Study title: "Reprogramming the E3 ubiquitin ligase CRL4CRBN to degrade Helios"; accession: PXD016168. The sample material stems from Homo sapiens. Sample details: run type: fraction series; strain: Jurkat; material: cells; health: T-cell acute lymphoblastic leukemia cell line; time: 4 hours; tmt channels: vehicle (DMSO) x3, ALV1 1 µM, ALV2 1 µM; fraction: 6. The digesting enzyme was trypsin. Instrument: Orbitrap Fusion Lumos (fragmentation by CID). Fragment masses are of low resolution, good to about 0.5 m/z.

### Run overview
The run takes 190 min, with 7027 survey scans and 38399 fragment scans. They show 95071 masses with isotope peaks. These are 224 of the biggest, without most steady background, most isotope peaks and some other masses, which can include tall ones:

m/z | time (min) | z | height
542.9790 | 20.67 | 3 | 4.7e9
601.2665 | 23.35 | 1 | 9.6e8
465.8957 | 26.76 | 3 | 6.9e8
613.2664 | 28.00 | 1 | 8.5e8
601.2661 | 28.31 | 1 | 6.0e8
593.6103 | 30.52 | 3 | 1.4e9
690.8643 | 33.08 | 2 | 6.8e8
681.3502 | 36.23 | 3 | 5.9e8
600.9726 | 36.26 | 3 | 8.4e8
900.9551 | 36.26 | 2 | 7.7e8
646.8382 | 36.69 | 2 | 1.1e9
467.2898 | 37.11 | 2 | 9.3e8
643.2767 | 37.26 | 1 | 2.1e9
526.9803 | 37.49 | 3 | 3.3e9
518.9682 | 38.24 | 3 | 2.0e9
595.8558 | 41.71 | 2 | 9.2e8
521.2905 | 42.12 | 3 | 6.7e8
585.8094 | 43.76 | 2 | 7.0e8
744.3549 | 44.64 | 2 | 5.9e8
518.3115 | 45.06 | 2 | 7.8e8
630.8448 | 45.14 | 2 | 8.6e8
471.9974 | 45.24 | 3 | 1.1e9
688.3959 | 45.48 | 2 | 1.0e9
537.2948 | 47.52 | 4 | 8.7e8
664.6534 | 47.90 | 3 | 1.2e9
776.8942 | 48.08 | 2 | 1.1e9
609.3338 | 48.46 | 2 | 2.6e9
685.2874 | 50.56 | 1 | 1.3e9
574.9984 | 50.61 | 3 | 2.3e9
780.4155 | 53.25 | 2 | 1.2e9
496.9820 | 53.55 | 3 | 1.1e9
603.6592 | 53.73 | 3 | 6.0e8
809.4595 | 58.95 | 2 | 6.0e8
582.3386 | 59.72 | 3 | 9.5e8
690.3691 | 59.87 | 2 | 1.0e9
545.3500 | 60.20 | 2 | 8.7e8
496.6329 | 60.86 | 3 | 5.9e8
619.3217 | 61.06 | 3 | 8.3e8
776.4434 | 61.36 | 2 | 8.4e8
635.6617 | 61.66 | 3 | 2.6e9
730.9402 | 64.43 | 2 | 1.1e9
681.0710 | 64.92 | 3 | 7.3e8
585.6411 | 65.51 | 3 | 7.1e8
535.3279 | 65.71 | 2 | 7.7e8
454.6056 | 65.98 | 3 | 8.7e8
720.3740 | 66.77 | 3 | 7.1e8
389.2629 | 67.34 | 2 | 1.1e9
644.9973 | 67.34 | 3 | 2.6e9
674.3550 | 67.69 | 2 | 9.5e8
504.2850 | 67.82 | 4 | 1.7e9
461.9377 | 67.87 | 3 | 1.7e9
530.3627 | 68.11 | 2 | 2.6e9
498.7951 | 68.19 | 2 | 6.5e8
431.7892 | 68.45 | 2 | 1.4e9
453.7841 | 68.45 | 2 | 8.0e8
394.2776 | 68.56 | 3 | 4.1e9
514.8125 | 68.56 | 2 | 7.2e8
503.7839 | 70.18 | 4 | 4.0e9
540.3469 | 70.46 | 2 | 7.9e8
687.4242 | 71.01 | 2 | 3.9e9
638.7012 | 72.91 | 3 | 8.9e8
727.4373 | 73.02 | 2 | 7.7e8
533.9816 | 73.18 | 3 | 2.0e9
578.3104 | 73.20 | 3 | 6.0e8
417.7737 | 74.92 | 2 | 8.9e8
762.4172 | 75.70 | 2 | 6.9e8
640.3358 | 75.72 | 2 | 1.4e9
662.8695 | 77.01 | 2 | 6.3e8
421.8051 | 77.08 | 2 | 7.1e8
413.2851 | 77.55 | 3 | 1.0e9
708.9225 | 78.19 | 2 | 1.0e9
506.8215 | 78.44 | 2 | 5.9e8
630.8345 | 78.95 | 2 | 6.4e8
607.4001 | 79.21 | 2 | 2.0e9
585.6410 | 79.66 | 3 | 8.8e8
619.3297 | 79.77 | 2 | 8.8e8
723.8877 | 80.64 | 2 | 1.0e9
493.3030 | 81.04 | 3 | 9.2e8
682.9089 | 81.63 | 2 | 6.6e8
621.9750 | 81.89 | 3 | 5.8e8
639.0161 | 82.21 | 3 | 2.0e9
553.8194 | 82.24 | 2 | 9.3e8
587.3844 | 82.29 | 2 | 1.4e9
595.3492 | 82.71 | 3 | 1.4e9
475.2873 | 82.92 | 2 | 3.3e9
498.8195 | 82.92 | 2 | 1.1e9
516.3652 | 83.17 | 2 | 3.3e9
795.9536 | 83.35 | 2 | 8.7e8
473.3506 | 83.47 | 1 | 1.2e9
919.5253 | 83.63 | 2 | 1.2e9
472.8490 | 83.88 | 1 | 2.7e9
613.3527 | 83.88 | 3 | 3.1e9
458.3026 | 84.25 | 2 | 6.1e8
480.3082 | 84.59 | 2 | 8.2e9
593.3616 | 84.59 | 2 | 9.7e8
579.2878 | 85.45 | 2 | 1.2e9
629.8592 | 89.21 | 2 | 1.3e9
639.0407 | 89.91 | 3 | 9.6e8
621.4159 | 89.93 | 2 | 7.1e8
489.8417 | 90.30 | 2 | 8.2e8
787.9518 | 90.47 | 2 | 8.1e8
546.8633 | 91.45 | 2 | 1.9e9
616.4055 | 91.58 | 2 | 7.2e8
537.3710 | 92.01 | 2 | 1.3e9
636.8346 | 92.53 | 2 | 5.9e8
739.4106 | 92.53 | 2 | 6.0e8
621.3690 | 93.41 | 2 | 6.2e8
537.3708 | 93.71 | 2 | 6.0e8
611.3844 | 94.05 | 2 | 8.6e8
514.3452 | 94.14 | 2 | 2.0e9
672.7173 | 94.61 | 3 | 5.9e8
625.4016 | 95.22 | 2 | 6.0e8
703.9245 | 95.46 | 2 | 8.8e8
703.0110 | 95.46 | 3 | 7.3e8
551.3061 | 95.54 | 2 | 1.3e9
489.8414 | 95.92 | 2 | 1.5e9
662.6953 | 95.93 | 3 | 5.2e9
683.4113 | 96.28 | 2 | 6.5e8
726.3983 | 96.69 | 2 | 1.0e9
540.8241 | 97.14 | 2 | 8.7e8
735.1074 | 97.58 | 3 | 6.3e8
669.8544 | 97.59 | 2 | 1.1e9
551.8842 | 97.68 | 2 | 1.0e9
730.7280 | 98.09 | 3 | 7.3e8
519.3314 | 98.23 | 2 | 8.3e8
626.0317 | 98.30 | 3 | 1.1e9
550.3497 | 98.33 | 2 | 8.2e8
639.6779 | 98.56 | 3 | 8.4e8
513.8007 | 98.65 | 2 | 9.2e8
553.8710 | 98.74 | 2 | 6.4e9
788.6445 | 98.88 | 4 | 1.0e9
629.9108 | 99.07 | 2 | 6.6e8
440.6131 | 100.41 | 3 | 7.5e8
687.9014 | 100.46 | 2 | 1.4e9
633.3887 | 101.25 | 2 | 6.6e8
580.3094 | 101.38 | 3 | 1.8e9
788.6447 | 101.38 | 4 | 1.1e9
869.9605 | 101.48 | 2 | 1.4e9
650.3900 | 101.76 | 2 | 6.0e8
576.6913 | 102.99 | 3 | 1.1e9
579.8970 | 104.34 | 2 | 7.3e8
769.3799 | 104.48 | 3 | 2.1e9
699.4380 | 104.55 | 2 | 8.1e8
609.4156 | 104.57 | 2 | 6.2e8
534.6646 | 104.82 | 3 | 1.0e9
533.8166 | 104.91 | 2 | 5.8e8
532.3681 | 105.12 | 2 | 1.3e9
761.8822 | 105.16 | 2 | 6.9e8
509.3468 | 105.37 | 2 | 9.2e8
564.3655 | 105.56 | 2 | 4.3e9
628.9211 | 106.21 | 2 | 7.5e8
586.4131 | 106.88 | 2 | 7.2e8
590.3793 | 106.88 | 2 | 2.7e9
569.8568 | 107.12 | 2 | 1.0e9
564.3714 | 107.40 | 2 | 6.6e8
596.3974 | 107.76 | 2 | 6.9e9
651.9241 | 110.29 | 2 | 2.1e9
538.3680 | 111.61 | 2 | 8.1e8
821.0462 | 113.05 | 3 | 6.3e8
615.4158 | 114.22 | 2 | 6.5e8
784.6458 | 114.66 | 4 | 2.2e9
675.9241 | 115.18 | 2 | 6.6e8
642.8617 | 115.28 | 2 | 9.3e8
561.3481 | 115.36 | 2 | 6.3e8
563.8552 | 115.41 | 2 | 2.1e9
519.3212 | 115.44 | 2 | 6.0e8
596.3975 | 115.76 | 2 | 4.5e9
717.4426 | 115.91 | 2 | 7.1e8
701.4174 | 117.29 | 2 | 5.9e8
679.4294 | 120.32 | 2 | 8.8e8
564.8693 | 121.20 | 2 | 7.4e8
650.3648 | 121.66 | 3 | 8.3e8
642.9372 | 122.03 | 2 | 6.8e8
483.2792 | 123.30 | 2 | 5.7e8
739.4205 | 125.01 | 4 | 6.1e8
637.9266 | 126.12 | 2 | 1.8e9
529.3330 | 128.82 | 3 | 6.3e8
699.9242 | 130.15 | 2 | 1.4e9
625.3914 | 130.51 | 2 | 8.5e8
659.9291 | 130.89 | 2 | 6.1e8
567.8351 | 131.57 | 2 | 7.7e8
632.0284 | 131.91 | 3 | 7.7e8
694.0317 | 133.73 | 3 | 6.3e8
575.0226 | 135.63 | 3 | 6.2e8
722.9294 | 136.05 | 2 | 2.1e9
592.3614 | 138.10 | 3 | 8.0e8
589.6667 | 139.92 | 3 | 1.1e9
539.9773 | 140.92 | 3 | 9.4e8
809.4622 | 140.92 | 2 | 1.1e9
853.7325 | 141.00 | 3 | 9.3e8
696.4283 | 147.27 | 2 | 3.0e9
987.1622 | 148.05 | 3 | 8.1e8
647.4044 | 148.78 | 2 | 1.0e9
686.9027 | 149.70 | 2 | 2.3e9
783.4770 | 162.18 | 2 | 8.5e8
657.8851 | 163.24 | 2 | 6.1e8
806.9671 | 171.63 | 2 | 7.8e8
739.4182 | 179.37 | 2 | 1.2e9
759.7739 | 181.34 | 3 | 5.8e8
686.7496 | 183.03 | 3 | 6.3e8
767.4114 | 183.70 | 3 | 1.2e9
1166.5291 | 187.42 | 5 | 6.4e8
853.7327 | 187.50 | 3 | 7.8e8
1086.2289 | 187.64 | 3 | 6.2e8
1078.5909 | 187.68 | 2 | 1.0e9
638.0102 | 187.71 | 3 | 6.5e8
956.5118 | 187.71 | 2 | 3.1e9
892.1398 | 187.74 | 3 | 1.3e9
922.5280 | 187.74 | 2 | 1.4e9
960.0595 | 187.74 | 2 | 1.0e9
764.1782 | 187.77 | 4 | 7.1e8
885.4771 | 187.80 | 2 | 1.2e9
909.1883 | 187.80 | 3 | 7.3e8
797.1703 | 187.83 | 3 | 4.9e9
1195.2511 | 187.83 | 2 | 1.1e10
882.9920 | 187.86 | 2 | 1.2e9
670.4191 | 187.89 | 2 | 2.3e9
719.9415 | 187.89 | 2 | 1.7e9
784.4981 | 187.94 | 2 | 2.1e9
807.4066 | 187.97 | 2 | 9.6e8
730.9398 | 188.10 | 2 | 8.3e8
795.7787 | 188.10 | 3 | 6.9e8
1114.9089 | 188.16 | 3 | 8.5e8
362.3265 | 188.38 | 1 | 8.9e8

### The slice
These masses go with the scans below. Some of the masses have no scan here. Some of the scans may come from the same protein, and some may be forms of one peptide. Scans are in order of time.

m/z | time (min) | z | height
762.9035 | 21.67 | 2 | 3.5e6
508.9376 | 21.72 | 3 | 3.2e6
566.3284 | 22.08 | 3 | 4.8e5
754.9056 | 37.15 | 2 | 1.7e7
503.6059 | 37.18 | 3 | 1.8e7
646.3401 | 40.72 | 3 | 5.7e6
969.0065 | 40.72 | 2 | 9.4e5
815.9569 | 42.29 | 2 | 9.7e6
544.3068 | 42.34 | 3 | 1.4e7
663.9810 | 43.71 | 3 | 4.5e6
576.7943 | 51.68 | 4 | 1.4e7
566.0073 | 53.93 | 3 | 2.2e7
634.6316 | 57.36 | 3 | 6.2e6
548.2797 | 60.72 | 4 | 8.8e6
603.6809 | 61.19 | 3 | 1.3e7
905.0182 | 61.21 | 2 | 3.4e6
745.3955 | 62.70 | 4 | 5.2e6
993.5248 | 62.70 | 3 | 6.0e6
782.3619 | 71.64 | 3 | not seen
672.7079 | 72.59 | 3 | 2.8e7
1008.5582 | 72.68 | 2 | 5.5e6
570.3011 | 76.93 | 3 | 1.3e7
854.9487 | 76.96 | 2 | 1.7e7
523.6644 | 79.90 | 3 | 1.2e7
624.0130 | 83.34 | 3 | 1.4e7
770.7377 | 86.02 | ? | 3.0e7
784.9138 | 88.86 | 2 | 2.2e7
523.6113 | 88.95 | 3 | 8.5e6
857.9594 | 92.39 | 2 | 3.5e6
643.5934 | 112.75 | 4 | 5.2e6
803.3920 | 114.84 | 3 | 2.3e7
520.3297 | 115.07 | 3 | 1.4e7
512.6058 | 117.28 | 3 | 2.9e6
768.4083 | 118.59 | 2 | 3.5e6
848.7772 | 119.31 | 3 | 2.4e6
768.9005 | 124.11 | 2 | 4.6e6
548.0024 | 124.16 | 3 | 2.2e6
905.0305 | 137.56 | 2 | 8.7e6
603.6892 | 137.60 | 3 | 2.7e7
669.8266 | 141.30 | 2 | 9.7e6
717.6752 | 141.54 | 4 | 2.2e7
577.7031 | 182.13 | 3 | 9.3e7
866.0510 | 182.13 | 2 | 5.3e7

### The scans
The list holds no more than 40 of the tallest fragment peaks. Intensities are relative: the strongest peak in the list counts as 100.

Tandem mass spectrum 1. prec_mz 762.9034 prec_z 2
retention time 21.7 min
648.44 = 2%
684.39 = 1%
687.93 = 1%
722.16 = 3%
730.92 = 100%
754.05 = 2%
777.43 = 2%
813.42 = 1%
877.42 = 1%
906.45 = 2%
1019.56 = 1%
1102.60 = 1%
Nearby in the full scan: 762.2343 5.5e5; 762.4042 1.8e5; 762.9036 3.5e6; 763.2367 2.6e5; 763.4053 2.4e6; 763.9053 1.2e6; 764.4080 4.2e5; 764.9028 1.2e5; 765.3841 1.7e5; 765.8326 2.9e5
Hits: {"(+229.16)-EM(+15.99)IEESANK(+229.16)": 0.90}
Ion assignments: y4 at 648.44, p-H2O++ at 754.05, b5 at 877.42

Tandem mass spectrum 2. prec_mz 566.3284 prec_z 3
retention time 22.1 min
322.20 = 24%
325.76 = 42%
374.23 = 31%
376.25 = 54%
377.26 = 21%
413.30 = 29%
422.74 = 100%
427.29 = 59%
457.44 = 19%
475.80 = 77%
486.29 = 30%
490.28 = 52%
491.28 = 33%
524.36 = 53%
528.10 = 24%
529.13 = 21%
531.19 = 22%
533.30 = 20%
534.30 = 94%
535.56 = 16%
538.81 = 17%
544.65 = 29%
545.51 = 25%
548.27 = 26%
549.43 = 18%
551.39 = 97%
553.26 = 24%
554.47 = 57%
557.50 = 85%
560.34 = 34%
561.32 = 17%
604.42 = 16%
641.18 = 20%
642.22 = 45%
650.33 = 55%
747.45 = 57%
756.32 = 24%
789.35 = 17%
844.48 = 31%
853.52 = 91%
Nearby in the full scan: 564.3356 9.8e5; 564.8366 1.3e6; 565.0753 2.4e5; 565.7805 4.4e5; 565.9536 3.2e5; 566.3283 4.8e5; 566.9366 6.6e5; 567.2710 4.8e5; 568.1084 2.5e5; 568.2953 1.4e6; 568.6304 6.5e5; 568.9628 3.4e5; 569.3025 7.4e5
Hits: {"(+229.16)-RQEPLPPPPPPSR": 0.90}
Ion assignments: b3++ at 322.20, y6++ at 325.76, y7++ at 374.23, y8++ at 422.74, b5++ at 427.29, b6++ at 475.80, a2 at 486.29, b7++ at 524.36, y10++ at 528.10, y5 at 553.26, p-H2O+++ at 560.34, y6 at 650.33, y7 at 747.45, y8 at 844.48, b5 at 853.52

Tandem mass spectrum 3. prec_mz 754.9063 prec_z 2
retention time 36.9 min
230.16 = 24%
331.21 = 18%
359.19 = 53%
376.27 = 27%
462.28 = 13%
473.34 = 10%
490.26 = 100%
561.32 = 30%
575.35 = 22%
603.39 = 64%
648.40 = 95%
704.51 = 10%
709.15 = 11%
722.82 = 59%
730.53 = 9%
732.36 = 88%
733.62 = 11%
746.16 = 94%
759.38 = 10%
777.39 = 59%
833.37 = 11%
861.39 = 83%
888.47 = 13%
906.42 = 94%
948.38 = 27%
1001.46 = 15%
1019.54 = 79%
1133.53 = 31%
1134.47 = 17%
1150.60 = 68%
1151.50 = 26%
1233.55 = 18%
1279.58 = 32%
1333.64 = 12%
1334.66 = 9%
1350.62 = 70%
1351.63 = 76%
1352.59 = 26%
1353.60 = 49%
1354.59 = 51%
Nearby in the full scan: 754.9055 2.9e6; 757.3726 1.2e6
Hits: {"(+229.16)-EMIEESANK(+229.16)": 0.99}
Ion assignments: a1 at 331.21, b1 at 359.19, y1 at 376.27, a2 at 462.28, y2-NH3 at 473.34, y2 or b2 at 490.26, y3 at 561.32, a3 at 575.35, b3 at 603.39, y4 at 648.40, b4 at 732.36, p-H2O++ at 746.16, y5-H2O at 759.38, y5 at 777.39, a5 at 833.37, b5 at 861.39, y6-H2O at 888.47, y6 at 906.42, b6 at 948.38, b7-H2O at 1001.46, y7 at 1019.54, b8 at 1133.53, b8 13C at 1134.47, y8 at 1150.60, y8 13C at 1151.50

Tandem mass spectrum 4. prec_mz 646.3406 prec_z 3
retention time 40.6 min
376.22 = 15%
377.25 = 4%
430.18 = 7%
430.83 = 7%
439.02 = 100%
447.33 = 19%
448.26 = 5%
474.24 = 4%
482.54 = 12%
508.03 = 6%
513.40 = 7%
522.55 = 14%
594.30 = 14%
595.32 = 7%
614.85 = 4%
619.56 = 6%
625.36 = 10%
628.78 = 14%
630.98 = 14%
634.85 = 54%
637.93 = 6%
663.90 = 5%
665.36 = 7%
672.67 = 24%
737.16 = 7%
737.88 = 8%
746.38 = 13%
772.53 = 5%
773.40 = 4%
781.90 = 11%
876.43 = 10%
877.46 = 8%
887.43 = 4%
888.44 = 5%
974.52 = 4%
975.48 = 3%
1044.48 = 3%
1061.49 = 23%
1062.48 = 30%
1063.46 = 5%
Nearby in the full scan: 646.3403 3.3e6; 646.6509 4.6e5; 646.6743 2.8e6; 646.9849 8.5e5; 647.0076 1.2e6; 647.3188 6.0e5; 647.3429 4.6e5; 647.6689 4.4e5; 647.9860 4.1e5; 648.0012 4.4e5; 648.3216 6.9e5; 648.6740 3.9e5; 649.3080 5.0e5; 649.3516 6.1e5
Hits: {"(+229.16)-IAVGSDDSSPNAM(+15.99)AK(+229.16)": 0.99}
Ion assignments: y1 at 376.22, y1 13C at 377.25, y6++ at 439.02, y2 at 447.33, y2 13C at 448.26, y7++ at 482.54, b3 at 513.40, y3 at 594.30, y3 13C at 595.32, y4 at 665.36, b12++ at 672.67, y6 at 876.43, b7 at 887.43, b8 at 974.52, b9 at 1061.49

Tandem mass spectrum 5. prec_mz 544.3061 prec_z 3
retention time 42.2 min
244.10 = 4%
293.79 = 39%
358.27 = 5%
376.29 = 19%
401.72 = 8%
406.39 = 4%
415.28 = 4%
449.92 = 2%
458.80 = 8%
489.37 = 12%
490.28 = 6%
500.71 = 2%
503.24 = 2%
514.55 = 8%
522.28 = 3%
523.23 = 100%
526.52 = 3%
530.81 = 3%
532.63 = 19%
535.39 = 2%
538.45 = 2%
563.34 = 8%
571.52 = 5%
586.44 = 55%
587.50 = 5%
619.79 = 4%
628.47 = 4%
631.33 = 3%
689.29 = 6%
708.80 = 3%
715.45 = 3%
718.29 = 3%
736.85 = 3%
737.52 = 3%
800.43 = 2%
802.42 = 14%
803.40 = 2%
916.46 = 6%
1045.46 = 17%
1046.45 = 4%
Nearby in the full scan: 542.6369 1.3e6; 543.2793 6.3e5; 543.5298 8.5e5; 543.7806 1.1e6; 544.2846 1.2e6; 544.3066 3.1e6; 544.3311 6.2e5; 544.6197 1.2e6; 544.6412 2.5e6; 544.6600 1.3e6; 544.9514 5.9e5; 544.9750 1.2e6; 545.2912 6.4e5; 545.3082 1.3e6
Hits: {"(+229.16)-SQEDLNEPIK(+229.16)": 0.99}
Ion assignments: y3++ at 293.79, y1 at 376.29, b5++ at 401.72, y5++ at 415.28, b6++ at 458.80, y2 at 489.37, b7++ at 523.23, y3 at 586.44, y3 13C at 587.50, b9++ at 628.47, b4 at 689.29, y4 at 715.45, b5 at 802.42, b5 13C at 803.40, b6 at 916.46, b7 at 1045.46, b7 13C at 1046.45

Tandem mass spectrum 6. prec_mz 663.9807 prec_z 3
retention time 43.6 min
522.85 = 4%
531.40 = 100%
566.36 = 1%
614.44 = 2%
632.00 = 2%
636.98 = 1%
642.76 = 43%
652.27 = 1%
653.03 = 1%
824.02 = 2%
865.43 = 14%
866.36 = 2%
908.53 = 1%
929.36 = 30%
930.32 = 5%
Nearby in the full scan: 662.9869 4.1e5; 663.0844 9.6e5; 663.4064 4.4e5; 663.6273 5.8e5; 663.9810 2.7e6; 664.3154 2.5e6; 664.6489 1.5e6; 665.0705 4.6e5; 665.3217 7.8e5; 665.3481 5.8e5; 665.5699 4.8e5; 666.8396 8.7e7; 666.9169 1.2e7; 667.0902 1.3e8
Hits: {"(+229.16)-C(+57.02)M(+15.99)NYDPNQRPFFR": 0.90}
Ion assignments: y8++ at 531.40, b5 at 929.36, b5 13C at 930.32

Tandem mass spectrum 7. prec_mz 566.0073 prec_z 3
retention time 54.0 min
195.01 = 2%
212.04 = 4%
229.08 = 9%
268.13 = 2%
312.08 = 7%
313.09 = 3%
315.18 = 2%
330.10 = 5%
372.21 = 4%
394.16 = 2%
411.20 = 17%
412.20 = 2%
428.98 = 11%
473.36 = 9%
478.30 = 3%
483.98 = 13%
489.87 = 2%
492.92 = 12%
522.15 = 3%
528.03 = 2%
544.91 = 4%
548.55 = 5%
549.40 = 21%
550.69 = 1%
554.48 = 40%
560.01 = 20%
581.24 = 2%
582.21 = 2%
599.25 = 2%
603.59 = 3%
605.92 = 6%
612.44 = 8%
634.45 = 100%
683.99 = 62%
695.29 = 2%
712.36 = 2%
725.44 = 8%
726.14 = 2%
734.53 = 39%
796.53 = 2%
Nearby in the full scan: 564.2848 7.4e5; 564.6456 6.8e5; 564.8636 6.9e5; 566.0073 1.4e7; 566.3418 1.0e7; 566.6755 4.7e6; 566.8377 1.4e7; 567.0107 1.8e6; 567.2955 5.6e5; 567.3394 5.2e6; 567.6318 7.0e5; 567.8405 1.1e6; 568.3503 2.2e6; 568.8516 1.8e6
Hits: {"NNTVGLIQLNRPK(+229.16)": 0.99}
Ion assignments: b2-NH3 at 212.04, b2 at 229.08, b3-H2O at 312.08, y3++ at 315.18, b3 at 330.10, y4++ at 372.21, b4-H2O at 411.20, b4-H2O 13C at 412.20, y5++ or b4 at 428.98, y2 at 473.36, y6-H2O++ or y11-H2O+++ at 483.98, y6++ at 492.92, y7++ at 549.40, p-H2O+++ at 560.01, b6 at 599.25, y8++ at 605.92, y9++ at 634.45, y10++ at 683.99, b7 at 712.36, y4-H2O or y11-H2O++ at 725.44, y11++ at 734.53

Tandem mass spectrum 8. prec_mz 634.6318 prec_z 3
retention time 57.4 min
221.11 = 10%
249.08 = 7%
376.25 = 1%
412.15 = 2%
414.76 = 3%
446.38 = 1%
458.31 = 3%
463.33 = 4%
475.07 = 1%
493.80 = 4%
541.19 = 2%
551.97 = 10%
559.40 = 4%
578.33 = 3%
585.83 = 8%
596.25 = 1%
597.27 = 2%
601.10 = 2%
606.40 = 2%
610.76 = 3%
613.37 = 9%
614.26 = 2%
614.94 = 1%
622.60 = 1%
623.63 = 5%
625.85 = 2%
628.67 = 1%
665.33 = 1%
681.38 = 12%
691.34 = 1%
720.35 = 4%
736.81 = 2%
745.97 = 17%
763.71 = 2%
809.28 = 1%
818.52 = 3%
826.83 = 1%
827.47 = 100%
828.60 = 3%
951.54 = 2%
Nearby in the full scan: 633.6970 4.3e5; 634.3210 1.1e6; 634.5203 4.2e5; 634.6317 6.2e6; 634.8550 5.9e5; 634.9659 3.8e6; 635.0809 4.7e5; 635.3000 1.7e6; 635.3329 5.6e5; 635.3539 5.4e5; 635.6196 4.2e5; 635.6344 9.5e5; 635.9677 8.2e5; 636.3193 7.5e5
Hits: {"TFYEDEMASHLDSK(+229.16)": 0.99}
Ion assignments: a2 at 221.11, b2 at 249.08, y5++ at 414.76, y6++ at 458.31, y2 at 463.33, y7++ at 493.80, y12+++ at 551.97, y8++ at 559.40, y3 at 578.33, y10++ at 681.38, b12++ at 720.35, y11++ at 745.97, y12-H2O++ at 818.52, y12++ at 827.47

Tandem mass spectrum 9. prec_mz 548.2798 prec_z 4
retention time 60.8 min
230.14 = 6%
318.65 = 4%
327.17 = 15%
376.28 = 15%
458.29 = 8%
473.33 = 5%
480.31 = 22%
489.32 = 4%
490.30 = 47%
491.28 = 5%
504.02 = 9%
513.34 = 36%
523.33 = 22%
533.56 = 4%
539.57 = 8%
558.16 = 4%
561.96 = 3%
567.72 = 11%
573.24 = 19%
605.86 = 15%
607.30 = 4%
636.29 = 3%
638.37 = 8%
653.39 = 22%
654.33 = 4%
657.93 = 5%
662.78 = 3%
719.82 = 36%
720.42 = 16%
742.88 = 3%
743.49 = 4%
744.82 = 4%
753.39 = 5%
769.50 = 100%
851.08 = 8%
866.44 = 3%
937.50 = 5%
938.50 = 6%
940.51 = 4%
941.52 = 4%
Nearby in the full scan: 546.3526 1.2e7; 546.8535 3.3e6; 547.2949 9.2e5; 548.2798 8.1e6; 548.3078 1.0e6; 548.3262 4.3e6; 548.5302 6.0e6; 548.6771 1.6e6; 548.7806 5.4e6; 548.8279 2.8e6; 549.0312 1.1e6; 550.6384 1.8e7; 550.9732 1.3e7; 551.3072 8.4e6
Hits: {"(+229.16)-M(+15.99)NHHPEWFNVYNK(+229.16)": 0.99}
Ion assignments: y3++ at 327.17, y1 at 376.28, b9+++ at 480.31, y2 at 490.30, b10+++ at 513.34, b11+++ or y11+++ at 567.72, b12+++ at 605.86, y3-NH3 at 636.29, y3 at 653.39, y3 13C at 654.33, b8++ at 662.78, b9++ at 719.82, b10++ at 769.50, y5 at 866.44

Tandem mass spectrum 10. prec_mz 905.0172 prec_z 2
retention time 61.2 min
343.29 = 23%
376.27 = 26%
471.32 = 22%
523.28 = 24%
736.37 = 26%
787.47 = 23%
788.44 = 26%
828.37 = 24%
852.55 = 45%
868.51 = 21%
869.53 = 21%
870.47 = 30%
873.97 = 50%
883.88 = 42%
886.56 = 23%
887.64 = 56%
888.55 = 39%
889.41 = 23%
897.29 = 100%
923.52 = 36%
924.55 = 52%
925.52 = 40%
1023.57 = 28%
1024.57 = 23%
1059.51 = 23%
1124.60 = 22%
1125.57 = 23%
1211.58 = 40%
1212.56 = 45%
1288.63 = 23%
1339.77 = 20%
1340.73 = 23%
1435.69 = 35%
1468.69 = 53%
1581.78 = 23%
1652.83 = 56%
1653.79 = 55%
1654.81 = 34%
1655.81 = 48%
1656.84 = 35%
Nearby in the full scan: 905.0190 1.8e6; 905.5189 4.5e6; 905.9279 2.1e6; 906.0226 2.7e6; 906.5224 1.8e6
Hits: {"(+229.16)-IQQSTVGNTGAFK(+229.16)": 0.90}
Ion assignments: b1 at 343.29, y1 at 376.27, b2 at 471.32, y2 at 523.28, b5 at 787.47, b6-H2O at 868.51, b6 at 886.56, y7 at 923.52

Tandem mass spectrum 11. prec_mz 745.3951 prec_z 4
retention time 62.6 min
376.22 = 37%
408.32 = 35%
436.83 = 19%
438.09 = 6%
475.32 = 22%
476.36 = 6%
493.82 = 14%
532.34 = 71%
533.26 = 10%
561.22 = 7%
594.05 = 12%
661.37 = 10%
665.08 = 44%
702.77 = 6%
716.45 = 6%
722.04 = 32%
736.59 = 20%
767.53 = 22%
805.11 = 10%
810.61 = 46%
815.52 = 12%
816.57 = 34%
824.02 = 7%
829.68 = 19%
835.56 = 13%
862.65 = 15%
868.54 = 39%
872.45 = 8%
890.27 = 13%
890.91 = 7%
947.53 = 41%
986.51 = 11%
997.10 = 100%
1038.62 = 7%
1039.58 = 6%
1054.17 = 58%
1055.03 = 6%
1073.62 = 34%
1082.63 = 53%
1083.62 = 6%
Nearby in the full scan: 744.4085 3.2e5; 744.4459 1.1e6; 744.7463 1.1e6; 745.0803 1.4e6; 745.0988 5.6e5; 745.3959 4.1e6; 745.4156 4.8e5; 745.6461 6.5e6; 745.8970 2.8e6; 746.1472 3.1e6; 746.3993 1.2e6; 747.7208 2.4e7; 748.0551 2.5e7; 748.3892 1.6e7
Hits: {"(+229.16)-QK(+229.16)PAQNYDDNFNVNGPGEGVK(+229.16)": 0.99}
Ion assignments: y1 at 376.22, y6++ at 408.32, y7++ at 436.83, y2 at 475.32, y2 13C at 476.36, y8++ at 493.82, y3 at 532.34, y3 13C at 533.26, y4 at 661.37, y6 at 815.52, y7 at 872.45, b11++ at 890.27, b12++ at 947.53, y8 at 986.51, b13++ at 997.10, b14++ at 1054.17, b15-H2O++ at 1073.62, b15++ at 1082.63

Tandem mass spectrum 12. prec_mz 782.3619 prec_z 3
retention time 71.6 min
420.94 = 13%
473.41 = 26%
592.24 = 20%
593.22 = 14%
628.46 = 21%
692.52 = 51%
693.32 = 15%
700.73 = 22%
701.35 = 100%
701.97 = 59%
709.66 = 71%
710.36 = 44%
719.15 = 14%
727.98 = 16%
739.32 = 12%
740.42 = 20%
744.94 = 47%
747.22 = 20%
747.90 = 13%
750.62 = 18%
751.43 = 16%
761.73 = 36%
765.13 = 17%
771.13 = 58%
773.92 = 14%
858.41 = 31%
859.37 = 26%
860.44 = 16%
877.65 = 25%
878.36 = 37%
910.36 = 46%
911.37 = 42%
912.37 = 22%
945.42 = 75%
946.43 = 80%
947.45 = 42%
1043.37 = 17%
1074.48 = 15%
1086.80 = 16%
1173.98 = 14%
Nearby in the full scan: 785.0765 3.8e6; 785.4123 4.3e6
Hits: {"(+229.16)-DTPDSLSPETYGNFDSQSR": 0.90}
Ion assignments: b7++ at 473.41, y5 at 592.24, y12++ at 700.73, y6 at 739.32, b12++ at 747.22, b6 at 858.41, b14++ at 877.65, y8 at 910.36, b7 at 945.42

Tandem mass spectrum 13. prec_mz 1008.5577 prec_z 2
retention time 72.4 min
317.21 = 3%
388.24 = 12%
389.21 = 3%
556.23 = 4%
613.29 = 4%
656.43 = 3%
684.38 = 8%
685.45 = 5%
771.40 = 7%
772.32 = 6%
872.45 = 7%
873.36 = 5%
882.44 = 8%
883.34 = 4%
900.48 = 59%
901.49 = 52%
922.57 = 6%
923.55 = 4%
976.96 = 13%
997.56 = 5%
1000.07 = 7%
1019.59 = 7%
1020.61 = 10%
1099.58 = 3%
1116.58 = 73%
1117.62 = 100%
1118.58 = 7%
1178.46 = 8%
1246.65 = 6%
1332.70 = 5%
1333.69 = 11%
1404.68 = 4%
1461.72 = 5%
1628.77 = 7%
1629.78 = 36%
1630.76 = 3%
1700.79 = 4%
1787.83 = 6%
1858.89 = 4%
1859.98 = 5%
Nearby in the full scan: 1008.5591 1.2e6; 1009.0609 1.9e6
Hits: {"(+229.16)-SAPAGASEPPPPGGVGLGIR": 0.90}
Ion assignments: b1 at 317.21, b2 at 388.24, b2 13C at 389.21, b4 at 556.23, b5 at 613.29, a6 at 656.43, b6 at 684.38, b7 at 771.40, a8 at 872.45, b8-H2O at 882.44, b8-H2O 13C at 883.34, b8 at 900.48, y10 at 922.57, y10 13C at 923.55, b9 at 997.56, y11 at 1019.59, y12-NH3 at 1099.58, y12 at 1116.58, y14 at 1332.70, y18 at 1628.77

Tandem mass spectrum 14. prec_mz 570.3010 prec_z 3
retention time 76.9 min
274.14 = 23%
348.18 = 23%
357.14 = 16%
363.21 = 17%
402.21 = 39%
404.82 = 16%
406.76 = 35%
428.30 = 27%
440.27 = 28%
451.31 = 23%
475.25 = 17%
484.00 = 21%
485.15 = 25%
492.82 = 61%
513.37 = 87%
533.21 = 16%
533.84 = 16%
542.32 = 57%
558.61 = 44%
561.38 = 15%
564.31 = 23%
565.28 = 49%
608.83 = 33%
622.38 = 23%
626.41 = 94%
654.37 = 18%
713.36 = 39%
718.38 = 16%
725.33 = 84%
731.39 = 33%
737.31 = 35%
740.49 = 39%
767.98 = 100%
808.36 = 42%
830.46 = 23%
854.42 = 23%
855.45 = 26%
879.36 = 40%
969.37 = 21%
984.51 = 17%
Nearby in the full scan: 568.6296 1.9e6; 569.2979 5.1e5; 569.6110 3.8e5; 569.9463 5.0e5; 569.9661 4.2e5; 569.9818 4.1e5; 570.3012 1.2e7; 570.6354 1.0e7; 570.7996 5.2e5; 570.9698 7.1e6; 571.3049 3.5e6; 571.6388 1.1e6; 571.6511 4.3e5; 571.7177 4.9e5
Hits: {"(+229.16)-ALETSVAADFYHR": 0.99}
Ion assignments: y6++ at 404.82, b6-H2O++ at 406.76, y7++ at 440.27, b7++ at 451.31, y3 at 475.25, y9++ at 533.21, p-H2O+++ at 564.31, b10-H2O++ at 608.83, y4 at 622.38, b5-H2O at 713.36, b5 at 731.39, y5 at 737.31, b12++ at 767.98, y6 at 808.36, b6 at 830.46, y7 at 879.36

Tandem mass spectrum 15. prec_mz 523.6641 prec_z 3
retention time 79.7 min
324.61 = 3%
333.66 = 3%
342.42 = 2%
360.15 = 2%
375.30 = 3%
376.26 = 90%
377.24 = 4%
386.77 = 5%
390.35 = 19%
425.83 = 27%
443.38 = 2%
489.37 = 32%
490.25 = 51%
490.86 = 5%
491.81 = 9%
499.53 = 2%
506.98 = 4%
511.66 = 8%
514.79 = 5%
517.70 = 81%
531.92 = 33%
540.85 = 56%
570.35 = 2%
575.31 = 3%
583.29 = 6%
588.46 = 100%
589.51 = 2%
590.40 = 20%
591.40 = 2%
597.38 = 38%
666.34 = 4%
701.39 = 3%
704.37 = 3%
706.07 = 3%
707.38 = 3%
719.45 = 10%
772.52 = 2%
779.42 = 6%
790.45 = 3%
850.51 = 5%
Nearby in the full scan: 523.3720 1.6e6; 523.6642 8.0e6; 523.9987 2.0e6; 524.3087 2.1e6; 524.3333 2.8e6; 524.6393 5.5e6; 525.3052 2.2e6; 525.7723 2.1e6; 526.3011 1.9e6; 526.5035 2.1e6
Hits: {"(+229.16)-HISVLAETIK(+229.16)": 0.99}
Ion assignments: b4++ at 333.66, y1 at 376.26, y1 13C at 377.24, b5++ at 390.35, b6++ at 425.83, y2 at 489.37, b7++ at 490.25, p-H2O+++ at 517.70, b8-H2O++ at 531.92, b8++ at 540.85, b9-H2O++ at 588.46, y3 at 590.40, y3 13C at 591.40, b9++ at 597.38, b4 at 666.34, y4-H2O at 701.39, y4 at 719.45, b5 at 779.42, y5 at 790.45, b6 at 850.51

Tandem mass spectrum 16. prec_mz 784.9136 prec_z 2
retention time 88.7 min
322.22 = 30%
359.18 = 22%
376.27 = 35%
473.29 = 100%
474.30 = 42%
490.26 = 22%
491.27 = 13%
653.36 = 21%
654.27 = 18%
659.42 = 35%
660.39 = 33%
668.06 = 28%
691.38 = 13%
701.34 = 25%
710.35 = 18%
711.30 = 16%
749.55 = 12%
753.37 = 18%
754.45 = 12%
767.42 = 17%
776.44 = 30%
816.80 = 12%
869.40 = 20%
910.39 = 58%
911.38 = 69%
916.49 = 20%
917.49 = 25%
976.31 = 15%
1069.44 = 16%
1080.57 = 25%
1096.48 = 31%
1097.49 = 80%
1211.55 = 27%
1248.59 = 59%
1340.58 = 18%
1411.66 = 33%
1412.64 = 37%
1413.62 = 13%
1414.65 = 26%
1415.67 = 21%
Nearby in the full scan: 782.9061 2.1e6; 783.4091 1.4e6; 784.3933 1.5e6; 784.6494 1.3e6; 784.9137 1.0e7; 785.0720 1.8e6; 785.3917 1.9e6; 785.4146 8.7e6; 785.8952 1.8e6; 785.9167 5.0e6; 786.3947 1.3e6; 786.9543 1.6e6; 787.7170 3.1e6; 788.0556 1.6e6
Hits: {"(+229.16)-EMYGAEWPK(+229.16)": 0.99}
Ion assignments: b1 at 359.18, y1 at 376.27, y2 at 473.29, y2 13C at 474.30, b2 at 490.26, b3 at 653.36, y3 at 659.42, b4 at 710.35, a5 at 753.37, b6 at 910.39, y6 at 916.49, b7 at 1096.48

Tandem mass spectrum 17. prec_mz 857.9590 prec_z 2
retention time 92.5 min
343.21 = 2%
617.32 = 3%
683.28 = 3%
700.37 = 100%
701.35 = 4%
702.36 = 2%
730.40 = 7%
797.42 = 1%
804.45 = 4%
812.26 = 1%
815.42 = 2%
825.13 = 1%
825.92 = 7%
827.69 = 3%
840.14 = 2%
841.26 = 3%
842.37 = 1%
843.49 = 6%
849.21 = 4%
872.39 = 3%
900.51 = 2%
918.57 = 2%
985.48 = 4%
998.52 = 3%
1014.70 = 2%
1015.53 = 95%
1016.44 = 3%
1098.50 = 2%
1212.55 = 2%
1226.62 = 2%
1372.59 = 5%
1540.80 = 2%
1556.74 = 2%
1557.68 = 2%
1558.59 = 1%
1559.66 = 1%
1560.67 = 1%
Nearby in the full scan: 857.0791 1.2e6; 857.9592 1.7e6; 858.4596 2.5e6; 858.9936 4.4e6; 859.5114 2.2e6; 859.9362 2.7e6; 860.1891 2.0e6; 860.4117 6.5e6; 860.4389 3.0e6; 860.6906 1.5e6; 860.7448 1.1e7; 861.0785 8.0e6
Hits: {"(+229.16)-IC(+57.02)NLLGDPNSQVR": 0.99}
Ion assignments: b1 at 343.21, b3 at 617.32, y6-NH3 at 683.28, y6 at 700.37, y6 13C at 701.35, b4 at 730.40, y7-H2O at 797.42, b5 at 843.49, y8 at 872.39, b6 at 900.51, y9 at 985.48, b7-NH3 at 998.52, b7 at 1015.53, b7 13C at 1016.44, y10 at 1098.50, b9 at 1226.62, y12 at 1372.59, b12 at 1540.80

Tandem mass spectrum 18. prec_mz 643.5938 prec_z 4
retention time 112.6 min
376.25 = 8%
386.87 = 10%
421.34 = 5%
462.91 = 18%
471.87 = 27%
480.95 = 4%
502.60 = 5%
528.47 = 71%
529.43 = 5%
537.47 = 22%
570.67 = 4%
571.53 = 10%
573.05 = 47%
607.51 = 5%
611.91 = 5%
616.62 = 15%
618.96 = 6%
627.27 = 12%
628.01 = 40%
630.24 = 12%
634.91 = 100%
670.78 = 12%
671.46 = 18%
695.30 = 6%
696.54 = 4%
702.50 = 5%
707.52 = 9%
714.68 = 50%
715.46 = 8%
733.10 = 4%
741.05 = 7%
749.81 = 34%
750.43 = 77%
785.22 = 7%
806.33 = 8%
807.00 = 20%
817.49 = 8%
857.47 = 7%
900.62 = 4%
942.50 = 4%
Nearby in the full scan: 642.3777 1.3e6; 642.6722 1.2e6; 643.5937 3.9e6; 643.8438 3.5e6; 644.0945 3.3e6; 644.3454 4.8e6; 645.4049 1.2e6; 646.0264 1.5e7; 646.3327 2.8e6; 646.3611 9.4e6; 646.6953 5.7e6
Hits: {"(+229.16)-AAEEAASTLASSIHPEQC(+57.02)IK(+229.16)": 0.99}
Ion assignments: y1 at 376.25, b6++ at 386.87, b9++ at 537.47, b10++ at 573.05, b11-H2O++ at 607.51, b11++ at 616.62, y8++ at 627.27, b4 at 630.24, y9++ at 670.78, b13-H2O++ at 707.52, y10++ at 714.68, y11-H2O++ at 741.05, y11++ at 749.81, b14++ at 785.22, y12++ at 806.33, y14++ at 900.62, b8-H2O at 942.50

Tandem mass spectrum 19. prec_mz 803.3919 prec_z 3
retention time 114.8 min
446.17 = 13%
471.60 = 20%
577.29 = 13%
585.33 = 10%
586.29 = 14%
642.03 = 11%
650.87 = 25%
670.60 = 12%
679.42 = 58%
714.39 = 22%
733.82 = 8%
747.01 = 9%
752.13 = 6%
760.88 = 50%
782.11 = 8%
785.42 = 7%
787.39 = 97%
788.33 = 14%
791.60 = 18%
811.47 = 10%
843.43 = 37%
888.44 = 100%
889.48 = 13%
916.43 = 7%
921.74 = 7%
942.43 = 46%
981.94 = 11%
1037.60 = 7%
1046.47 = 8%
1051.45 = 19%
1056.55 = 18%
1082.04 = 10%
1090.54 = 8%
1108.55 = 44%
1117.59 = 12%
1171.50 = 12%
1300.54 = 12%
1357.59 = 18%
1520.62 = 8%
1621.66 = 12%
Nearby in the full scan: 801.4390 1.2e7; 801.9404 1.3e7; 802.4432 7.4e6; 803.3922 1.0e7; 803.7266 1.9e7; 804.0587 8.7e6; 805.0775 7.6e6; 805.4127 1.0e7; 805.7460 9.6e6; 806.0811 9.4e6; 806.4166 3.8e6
Hits: {"(+229.16)-GANLEEVNDEGYTPLMEAAR": 0.99}
Ion assignments: y4 at 446.17, y5 at 577.29, b4 at 585.33, b9++ at 586.29, b10-H2O++ at 642.03, b10++ at 650.87, b11++ at 679.42, b5 at 714.39, y13++ at 733.82, b12++ at 760.88, y7 at 787.39, y7 13C at 788.33, b13++ at 811.47, b6 at 843.43, y8 at 888.44, y8 13C at 889.48, b15++ at 916.43, b7 at 942.43, b16++ at 981.94, b17-H2O++ at 1037.60, b17++ at 1046.47, y9 at 1051.45, b8 at 1056.55, b18++ at 1082.04, y10-H2O at 1090.54, y10 at 1108.55, b19++ at 1117.59, b9 at 1171.50, b10 at 1300.54, b11 at 1357.59, b12 at 1520.62, b13 at 1621.66

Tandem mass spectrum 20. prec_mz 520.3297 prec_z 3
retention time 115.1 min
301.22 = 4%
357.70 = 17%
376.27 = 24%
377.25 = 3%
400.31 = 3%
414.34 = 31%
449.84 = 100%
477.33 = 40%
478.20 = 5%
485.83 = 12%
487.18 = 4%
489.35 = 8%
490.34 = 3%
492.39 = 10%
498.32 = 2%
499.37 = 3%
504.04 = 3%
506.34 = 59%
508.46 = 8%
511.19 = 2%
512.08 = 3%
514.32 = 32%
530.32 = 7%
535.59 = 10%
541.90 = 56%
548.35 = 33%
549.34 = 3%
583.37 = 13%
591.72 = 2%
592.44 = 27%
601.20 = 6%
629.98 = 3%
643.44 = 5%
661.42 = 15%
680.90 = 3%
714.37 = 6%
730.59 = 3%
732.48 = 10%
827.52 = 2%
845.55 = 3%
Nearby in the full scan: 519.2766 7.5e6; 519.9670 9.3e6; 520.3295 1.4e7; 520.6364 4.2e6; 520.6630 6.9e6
Hits: {"(+229.16)-SFHILAIATK(+229.16)": 0.99}
Ion assignments: b3++ at 301.22, b4++ or y5-H2O++ at 357.70, y1 at 376.27, y1 13C at 377.25, b5++ at 414.34, b6++ at 449.84, y2 at 477.33, y2 13C at 478.20, b7++ at 506.34, p-H2O+++ at 514.32, y3-H2O at 530.32, b8++ at 541.90, y3 at 548.35, y3 13C at 549.34, b9-H2O++ or b3-H2O at 583.37, b9++ at 592.44, b3 at 601.20, y4-H2O at 643.44, y4 at 661.42, b4 at 714.37, y5 at 732.48, b5 at 827.52, y6 at 845.55

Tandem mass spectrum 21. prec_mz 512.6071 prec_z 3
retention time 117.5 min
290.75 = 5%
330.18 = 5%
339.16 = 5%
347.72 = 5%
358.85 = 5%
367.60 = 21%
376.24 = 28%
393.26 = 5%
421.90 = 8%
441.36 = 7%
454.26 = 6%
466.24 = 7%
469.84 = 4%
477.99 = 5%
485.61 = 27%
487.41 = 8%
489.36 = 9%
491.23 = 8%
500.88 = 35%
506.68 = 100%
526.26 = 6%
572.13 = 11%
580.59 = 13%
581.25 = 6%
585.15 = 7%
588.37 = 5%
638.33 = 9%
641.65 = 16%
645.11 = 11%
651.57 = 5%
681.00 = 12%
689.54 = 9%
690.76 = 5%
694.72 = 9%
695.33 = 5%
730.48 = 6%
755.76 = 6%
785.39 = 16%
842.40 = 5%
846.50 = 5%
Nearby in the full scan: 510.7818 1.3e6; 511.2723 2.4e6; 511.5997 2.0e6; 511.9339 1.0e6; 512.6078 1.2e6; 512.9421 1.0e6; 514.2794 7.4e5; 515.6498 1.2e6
Hits: {"(+229.16)-FGFGFGNGM(+15.99)K(+229.16)": 0.98}
Ion assignments: y3++ at 290.75, y4++ at 347.72, y1 at 376.24, b5++ at 393.26, b6++ at 421.90, p-H2O+++ at 506.68, y9++ or b9++ at 580.59, b4 at 638.33, b5 at 785.39, b6 at 842.40

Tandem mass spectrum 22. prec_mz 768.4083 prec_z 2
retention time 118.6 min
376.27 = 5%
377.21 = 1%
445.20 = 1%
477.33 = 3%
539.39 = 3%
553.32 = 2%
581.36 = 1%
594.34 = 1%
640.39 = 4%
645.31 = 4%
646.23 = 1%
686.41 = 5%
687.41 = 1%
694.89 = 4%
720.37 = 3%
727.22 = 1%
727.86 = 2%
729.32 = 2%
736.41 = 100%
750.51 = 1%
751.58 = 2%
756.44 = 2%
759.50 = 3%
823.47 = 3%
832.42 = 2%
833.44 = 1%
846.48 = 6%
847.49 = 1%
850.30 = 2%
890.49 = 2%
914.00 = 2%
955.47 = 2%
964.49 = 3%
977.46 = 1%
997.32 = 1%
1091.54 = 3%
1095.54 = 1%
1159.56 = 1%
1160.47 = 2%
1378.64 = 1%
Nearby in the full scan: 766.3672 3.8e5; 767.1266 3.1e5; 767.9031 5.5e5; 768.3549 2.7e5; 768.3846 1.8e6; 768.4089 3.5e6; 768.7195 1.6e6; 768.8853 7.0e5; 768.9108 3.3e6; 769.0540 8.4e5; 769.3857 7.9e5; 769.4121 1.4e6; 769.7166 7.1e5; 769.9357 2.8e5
Hits: {"(+229.16)-FGFGFGNGM(+15.99)K(+229.16)": 0.90}
Ion assignments: y1 at 376.27, y5 at 751.58, p-H2O++ at 759.50, b9 at 1160.47

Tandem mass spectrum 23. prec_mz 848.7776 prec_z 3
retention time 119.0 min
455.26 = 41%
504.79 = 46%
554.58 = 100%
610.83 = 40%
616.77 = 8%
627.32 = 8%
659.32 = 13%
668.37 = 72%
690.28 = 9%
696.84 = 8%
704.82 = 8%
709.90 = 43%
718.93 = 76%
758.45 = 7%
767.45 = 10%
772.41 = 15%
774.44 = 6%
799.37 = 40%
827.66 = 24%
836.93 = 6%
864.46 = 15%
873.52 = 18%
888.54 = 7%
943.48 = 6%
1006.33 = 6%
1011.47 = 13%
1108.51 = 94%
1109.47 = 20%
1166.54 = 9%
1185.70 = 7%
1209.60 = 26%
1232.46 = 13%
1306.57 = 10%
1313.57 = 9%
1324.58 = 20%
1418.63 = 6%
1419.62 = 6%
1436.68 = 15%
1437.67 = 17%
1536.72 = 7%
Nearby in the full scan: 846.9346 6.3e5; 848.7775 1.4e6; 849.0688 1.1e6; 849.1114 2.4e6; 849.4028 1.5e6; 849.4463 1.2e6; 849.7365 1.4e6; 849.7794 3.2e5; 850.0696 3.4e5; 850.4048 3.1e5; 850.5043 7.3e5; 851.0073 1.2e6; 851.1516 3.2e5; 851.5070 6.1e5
Hits: {"(+229.16)-NGEEIHVVLDTPPDPALDEVR": 0.99}
Ion assignments: b6++ at 455.26, b7++ at 504.79, y10++ or b8++ at 554.58, b9++ at 610.83, b4 at 659.32, b10++ at 668.37, b11-H2O++ at 709.90, b11++ at 718.93, b12-H2O++ at 758.45, b12++ at 767.45, b5 at 772.41, y7 at 799.37, b14-H2O++ at 864.46, b14++ at 873.52, y17++ at 943.48, y9 at 1011.47, y10 at 1108.51, y10 13C at 1109.47, b20++ at 1185.70, y11 at 1209.60, y12-H2O at 1306.57, y12 at 1324.58, b11-H2O at 1418.63, b11 at 1436.68, y13 at 1437.67, y14 at 1536.72

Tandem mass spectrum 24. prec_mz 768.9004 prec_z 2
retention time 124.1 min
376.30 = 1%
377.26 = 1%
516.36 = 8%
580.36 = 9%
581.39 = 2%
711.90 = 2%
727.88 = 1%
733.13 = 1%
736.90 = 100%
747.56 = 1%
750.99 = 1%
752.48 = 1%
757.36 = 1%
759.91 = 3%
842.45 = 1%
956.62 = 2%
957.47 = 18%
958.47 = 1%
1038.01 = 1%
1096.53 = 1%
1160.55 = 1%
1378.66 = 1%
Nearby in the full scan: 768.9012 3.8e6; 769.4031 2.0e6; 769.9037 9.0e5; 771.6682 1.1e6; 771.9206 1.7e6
Hits: {"(+229.16)-FGFGFGN(+0.98)GM(+15.99)K(+229.16)": 0.99}
Ion assignments: y1 at 376.30, y3 at 580.36, p-H2O++ at 759.91, b6 at 842.45, b7 at 957.47, b7 13C at 958.47

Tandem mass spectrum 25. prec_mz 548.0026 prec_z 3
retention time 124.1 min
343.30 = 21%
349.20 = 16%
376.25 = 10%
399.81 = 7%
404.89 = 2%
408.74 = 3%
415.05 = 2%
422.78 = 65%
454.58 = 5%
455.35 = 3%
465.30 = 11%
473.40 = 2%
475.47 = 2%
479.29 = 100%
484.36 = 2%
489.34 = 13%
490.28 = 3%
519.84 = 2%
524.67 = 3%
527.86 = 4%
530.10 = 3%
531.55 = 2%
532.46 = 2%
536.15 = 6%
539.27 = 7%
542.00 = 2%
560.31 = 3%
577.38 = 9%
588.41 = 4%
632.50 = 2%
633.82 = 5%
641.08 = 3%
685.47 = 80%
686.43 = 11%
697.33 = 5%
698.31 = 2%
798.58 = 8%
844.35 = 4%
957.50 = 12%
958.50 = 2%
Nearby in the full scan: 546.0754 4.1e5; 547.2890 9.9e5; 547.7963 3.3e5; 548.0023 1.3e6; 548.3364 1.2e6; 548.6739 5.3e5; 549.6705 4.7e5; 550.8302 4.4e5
Hits: {"(+229.16)-AMQHFLPVLK(+229.16)": 0.99}
Ion assignments: y4++ at 343.30, b4++ at 349.20, y1 at 376.25, y5++ at 399.81, b5++ at 422.78, y6++ at 473.40, b6++ at 479.29, y2 at 489.34, y2 13C at 490.28, b7++ at 527.86, b3 at 560.31, b8++ at 577.38, y3 at 588.41, b9++ at 633.82, y4 at 685.47, y4 13C at 686.43, b4 at 697.33, b4 13C at 698.31, y5 at 798.58, b5 at 844.35, b6 at 957.50, b6 13C at 958.50

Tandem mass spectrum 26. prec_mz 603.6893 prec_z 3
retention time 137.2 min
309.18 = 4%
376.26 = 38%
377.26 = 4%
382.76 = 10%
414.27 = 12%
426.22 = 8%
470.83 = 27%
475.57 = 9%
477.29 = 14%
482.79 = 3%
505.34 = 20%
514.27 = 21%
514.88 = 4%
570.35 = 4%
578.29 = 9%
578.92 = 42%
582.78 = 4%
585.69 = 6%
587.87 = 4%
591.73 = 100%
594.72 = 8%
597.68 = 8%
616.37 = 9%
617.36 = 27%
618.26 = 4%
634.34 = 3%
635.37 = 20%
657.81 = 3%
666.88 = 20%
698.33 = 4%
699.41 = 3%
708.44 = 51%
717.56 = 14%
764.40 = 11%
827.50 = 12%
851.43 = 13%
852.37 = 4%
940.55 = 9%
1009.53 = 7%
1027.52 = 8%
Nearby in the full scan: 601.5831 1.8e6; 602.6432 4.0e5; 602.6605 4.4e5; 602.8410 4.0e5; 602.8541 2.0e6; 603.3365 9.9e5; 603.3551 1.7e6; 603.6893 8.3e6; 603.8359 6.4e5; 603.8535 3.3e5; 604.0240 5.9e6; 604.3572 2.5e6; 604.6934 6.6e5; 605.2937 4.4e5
Hits: {"(+229.16)-AGLVQEISFGTTK(+229.16)": 0.99}
Ion assignments: y1 at 376.26, y1 13C at 377.26, b6++ at 414.27, y6-H2O++ at 426.22, b7++ at 470.83, y2 at 477.29, y7-H2O++ at 482.79, b8-H2O++ at 505.34, b8++ at 514.27, b4 at 570.35, y3 at 578.29, b9-H2O++ at 578.92, b9++ at 587.87, p-H2O+++ at 597.68, b10++ at 616.37, y4-H2O at 617.36, y4-H2O 13C at 618.26, y4 at 635.37, b11-H2O++ at 657.81, b11++ at 666.88, b5 at 698.33, b12-H2O++ at 708.44, b12++ or y11-H2O++ at 717.56, y5-H2O at 764.40, b6 at 827.50, y6-H2O at 851.43, y6-H2O 13C at 852.37, b7 at 940.55, b8-H2O at 1009.53, b8 at 1027.52

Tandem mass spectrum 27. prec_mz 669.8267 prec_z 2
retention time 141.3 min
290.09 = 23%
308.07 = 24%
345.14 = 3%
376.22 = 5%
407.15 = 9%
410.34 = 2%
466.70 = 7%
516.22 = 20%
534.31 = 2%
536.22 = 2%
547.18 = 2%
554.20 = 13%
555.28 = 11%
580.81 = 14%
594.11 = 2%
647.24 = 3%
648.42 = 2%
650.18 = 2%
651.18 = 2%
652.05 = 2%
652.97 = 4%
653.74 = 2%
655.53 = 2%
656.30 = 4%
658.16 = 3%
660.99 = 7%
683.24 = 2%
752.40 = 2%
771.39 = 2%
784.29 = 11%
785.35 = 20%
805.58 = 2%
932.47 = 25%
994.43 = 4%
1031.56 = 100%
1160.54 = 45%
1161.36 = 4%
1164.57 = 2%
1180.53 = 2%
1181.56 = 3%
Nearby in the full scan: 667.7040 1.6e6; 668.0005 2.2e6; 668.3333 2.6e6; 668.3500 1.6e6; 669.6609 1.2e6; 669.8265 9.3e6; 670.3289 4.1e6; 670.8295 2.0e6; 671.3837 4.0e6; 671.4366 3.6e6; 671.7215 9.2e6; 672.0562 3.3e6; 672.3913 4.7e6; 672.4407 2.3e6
Hits: {"(+229.16)-DPITEFVEC(+57.02)": 0.99}
Ion assignments: y2-H2O at 290.09, y2 at 308.07, b1 at 345.14, y3 at 407.15, y4-H2O at 536.22, y4 at 554.20, b3 at 555.28, b4 at 656.30, p-H2O++ at 660.99, y5 at 683.24, y6 at 784.29, b5 at 785.35, b6 at 932.47, y8 at 994.43, b7 at 1031.56, b8 at 1160.54, b8 13C at 1161.36

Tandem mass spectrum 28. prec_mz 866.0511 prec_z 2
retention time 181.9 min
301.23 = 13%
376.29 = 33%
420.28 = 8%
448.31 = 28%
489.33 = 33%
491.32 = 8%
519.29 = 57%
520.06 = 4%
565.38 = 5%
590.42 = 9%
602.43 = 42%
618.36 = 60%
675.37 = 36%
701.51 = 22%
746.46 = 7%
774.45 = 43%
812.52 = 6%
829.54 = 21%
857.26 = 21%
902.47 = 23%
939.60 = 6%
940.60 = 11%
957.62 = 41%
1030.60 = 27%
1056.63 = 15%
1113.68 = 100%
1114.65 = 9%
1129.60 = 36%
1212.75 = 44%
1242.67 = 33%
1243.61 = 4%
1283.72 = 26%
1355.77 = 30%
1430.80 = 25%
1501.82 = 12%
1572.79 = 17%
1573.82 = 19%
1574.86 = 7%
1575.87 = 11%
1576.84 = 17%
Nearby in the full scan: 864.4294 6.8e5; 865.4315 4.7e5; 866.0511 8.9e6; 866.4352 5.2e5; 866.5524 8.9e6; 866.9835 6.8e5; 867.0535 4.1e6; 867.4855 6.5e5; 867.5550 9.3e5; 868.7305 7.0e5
Hits: {"(+229.16)-AFAVGVQQVLLK(+229.16)": 0.99}
Ion assignments: b1 at 301.23, y1 at 376.29, a2 at 420.28, b2 at 448.31, y2 at 489.33, a3 at 491.32, b3 at 519.29, a4 at 590.42, y3 at 602.43, b4 at 618.36, b5 at 675.37, y4 at 701.51, a6 at 746.46, b6 at 774.45, y5-NH3 at 812.52, y5 at 829.54, p-H2O++ at 857.26, b7 at 902.47, y6-H2O at 939.60, y6-NH3 at 940.60, y6 at 957.62, b8 at 1030.60, y7 at 1056.63, y8 at 1113.68, y8 13C at 1114.65, b9 at 1129.60, y9 at 1212.75, b10 at 1242.67, b10 13C at 1243.61, y10 at 1283.72, b11 at 1355.77, y11 at 1430.80

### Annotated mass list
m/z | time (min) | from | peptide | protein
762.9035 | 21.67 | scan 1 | (+229.16)-EM(+15.99)IEESANK(+229.16) | CDC45
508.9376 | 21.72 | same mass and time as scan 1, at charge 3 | (+229.16)-EM(+15.99)IEESANK(+229.16) | CDC45
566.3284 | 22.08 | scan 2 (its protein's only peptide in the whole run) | (+229.16)-RQEPLPPPPPPSR | WAS (rests on one peptide)
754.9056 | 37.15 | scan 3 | (+229.16)-EMIEESANK(+229.16) | CDC45
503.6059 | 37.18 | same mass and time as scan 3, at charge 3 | (+229.16)-EMIEESANK(+229.16) | CDC45
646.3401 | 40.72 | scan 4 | (+229.16)-IAVGSDDSSPNAM(+15.99)AK(+229.16) | SEH1L
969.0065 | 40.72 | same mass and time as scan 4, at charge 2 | (+229.16)-IAVGSDDSSPNAM(+15.99)AK(+229.16) | SEH1L
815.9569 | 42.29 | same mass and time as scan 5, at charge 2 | (+229.16)-SQEDLNEPIK(+229.16) | CLASP1
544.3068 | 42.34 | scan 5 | (+229.16)-SQEDLNEPIK(+229.16) | CLASP1
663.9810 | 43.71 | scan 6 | (+229.16)-C(+57.02)M(+15.99)NYDPNQRPFFR | JAK1
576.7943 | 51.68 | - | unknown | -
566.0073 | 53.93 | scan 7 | NNTVGLIQLNRPK(+229.16) | ECHS1
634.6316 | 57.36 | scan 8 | TFYEDEMASHLDSK(+229.16) | AKAP8L
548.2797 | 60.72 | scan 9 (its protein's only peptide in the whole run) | (+229.16)-M(+15.99)NHHPEWFNVYNK(+229.16) | PCBD2 (rests on one peptide)
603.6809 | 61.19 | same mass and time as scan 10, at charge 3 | (+229.16)-IQQSTVGNTGAFK(+229.16) | PIK3CG
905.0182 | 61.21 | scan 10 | (+229.16)-IQQSTVGNTGAFK(+229.16) | PIK3CG
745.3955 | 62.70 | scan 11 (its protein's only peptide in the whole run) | (+229.16)-QK(+229.16)PAQNYDDNFNVNGPGEGVK(+229.16) | DNAJC21 (rests on one peptide)
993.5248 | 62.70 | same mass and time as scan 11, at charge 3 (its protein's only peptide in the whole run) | (+229.16)-QK(+229.16)PAQNYDDNFNVNGPGEGVK(+229.16) | DNAJC21 (rests on one peptide)
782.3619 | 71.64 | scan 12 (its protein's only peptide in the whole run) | (+229.16)-DTPDSLSPETYGNFDSQSR | HOOK2 (rests on one peptide)
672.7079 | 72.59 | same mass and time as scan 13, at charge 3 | (+229.16)-SAPAGASEPPPPGGVGLGIR | ANKHD1
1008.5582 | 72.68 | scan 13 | (+229.16)-SAPAGASEPPPPGGVGLGIR | ANKHD1
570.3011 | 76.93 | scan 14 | (+229.16)-ALETSVAADFYHR | PIK3CG
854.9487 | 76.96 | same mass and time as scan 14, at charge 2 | (+229.16)-ALETSVAADFYHR | PIK3CG
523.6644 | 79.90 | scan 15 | (+229.16)-HISVLAETIK(+229.16) | CLASP1
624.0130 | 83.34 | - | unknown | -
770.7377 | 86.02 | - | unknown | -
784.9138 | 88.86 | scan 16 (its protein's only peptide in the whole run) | (+229.16)-EMYGAEWPK(+229.16) | GLTP (rests on one peptide)
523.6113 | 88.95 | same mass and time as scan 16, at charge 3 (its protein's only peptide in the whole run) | (+229.16)-EMYGAEWPK(+229.16) | GLTP (rests on one peptide)
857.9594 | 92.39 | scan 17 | (+229.16)-IC(+57.02)NLLGDPNSQVR | CLASP1
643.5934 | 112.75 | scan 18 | (+229.16)-AAEEAASTLASSIHPEQC(+57.02)IK(+229.16) | CLASP1
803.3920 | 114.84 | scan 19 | (+229.16)-GANLEEVNDEGYTPLMEAAR | ANKHD1
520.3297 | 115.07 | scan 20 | (+229.16)-SFHILAIATK(+229.16) | SEH1L
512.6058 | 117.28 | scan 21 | (+229.16)-FGFGFGNGM(+15.99)K(+229.16) | AKAP8L
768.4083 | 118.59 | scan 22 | (+229.16)-FGFGFGNGM(+15.99)K(+229.16) | AKAP8L
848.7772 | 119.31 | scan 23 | (+229.16)-NGEEIHVVLDTPPDPALDEVR | PIK3CG
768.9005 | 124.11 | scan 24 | (+229.16)-FGFGFGN(+0.98)GM(+15.99)K(+229.16) | AKAP8L
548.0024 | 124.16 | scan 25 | (+229.16)-AMQHFLPVLK(+229.16) | IPO7
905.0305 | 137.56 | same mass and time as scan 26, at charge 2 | (+229.16)-AGLVQEISFGTTK(+229.16) | CCT5
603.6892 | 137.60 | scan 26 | (+229.16)-AGLVQEISFGTTK(+229.16) | CCT5
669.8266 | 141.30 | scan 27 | (+229.16)-DPITEFVEC(+57.02) | EIF3E
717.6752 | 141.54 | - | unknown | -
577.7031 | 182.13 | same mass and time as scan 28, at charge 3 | (+229.16)-AFAVGVQQVLLK(+229.16) | IPO7
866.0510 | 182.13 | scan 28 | (+229.16)-AFAVGVQQVLLK(+229.16) | IPO7

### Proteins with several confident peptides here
- Scans 4 and 20: 2 peptides of Nucleoporin SEH1 (SEH1L, Q96EE3). These scans cover residues 182-196 and 234-243 of its 360 residues.
- Scans 5, 15, 17 and 18: 4 peptides of CLIP-associating protein 1 (CLASP1, Q7Z460). These scans cover residues 172-184, 483-492, 1196-1205 and 1406-1425 of its 1538 residues.
- Scans 8, 21, 22 and 24: 2 peptides of A-kinase anchor protein 8-like (AKAP8L, Q9ULX6). These scans cover residues 248-257 and 398-411 of its 646 residues.
- Scans 10, 14 and 23: 3 peptides of Phosphatidylinositol 4,5-bisphosphate 3-kinase catalytic subunit gamma isoform (PIK3CG, P48736). These scans cover residues 78-90, 299-319 and 891-903 of its 1102 residues.
- Scans 13 and 19: 2 peptides of Ankyrin repeat and KH domain-containing protein 1 (ANKHD1, Q8IWZ3). These scans cover residues 23-42 and 461-480 of its 2542 residues.
- Scans 25 and 28: 2 peptides of Importin-7 (IPO7, O95373). These scans cover residues 173-182 and 295-306 of its 1038 residues.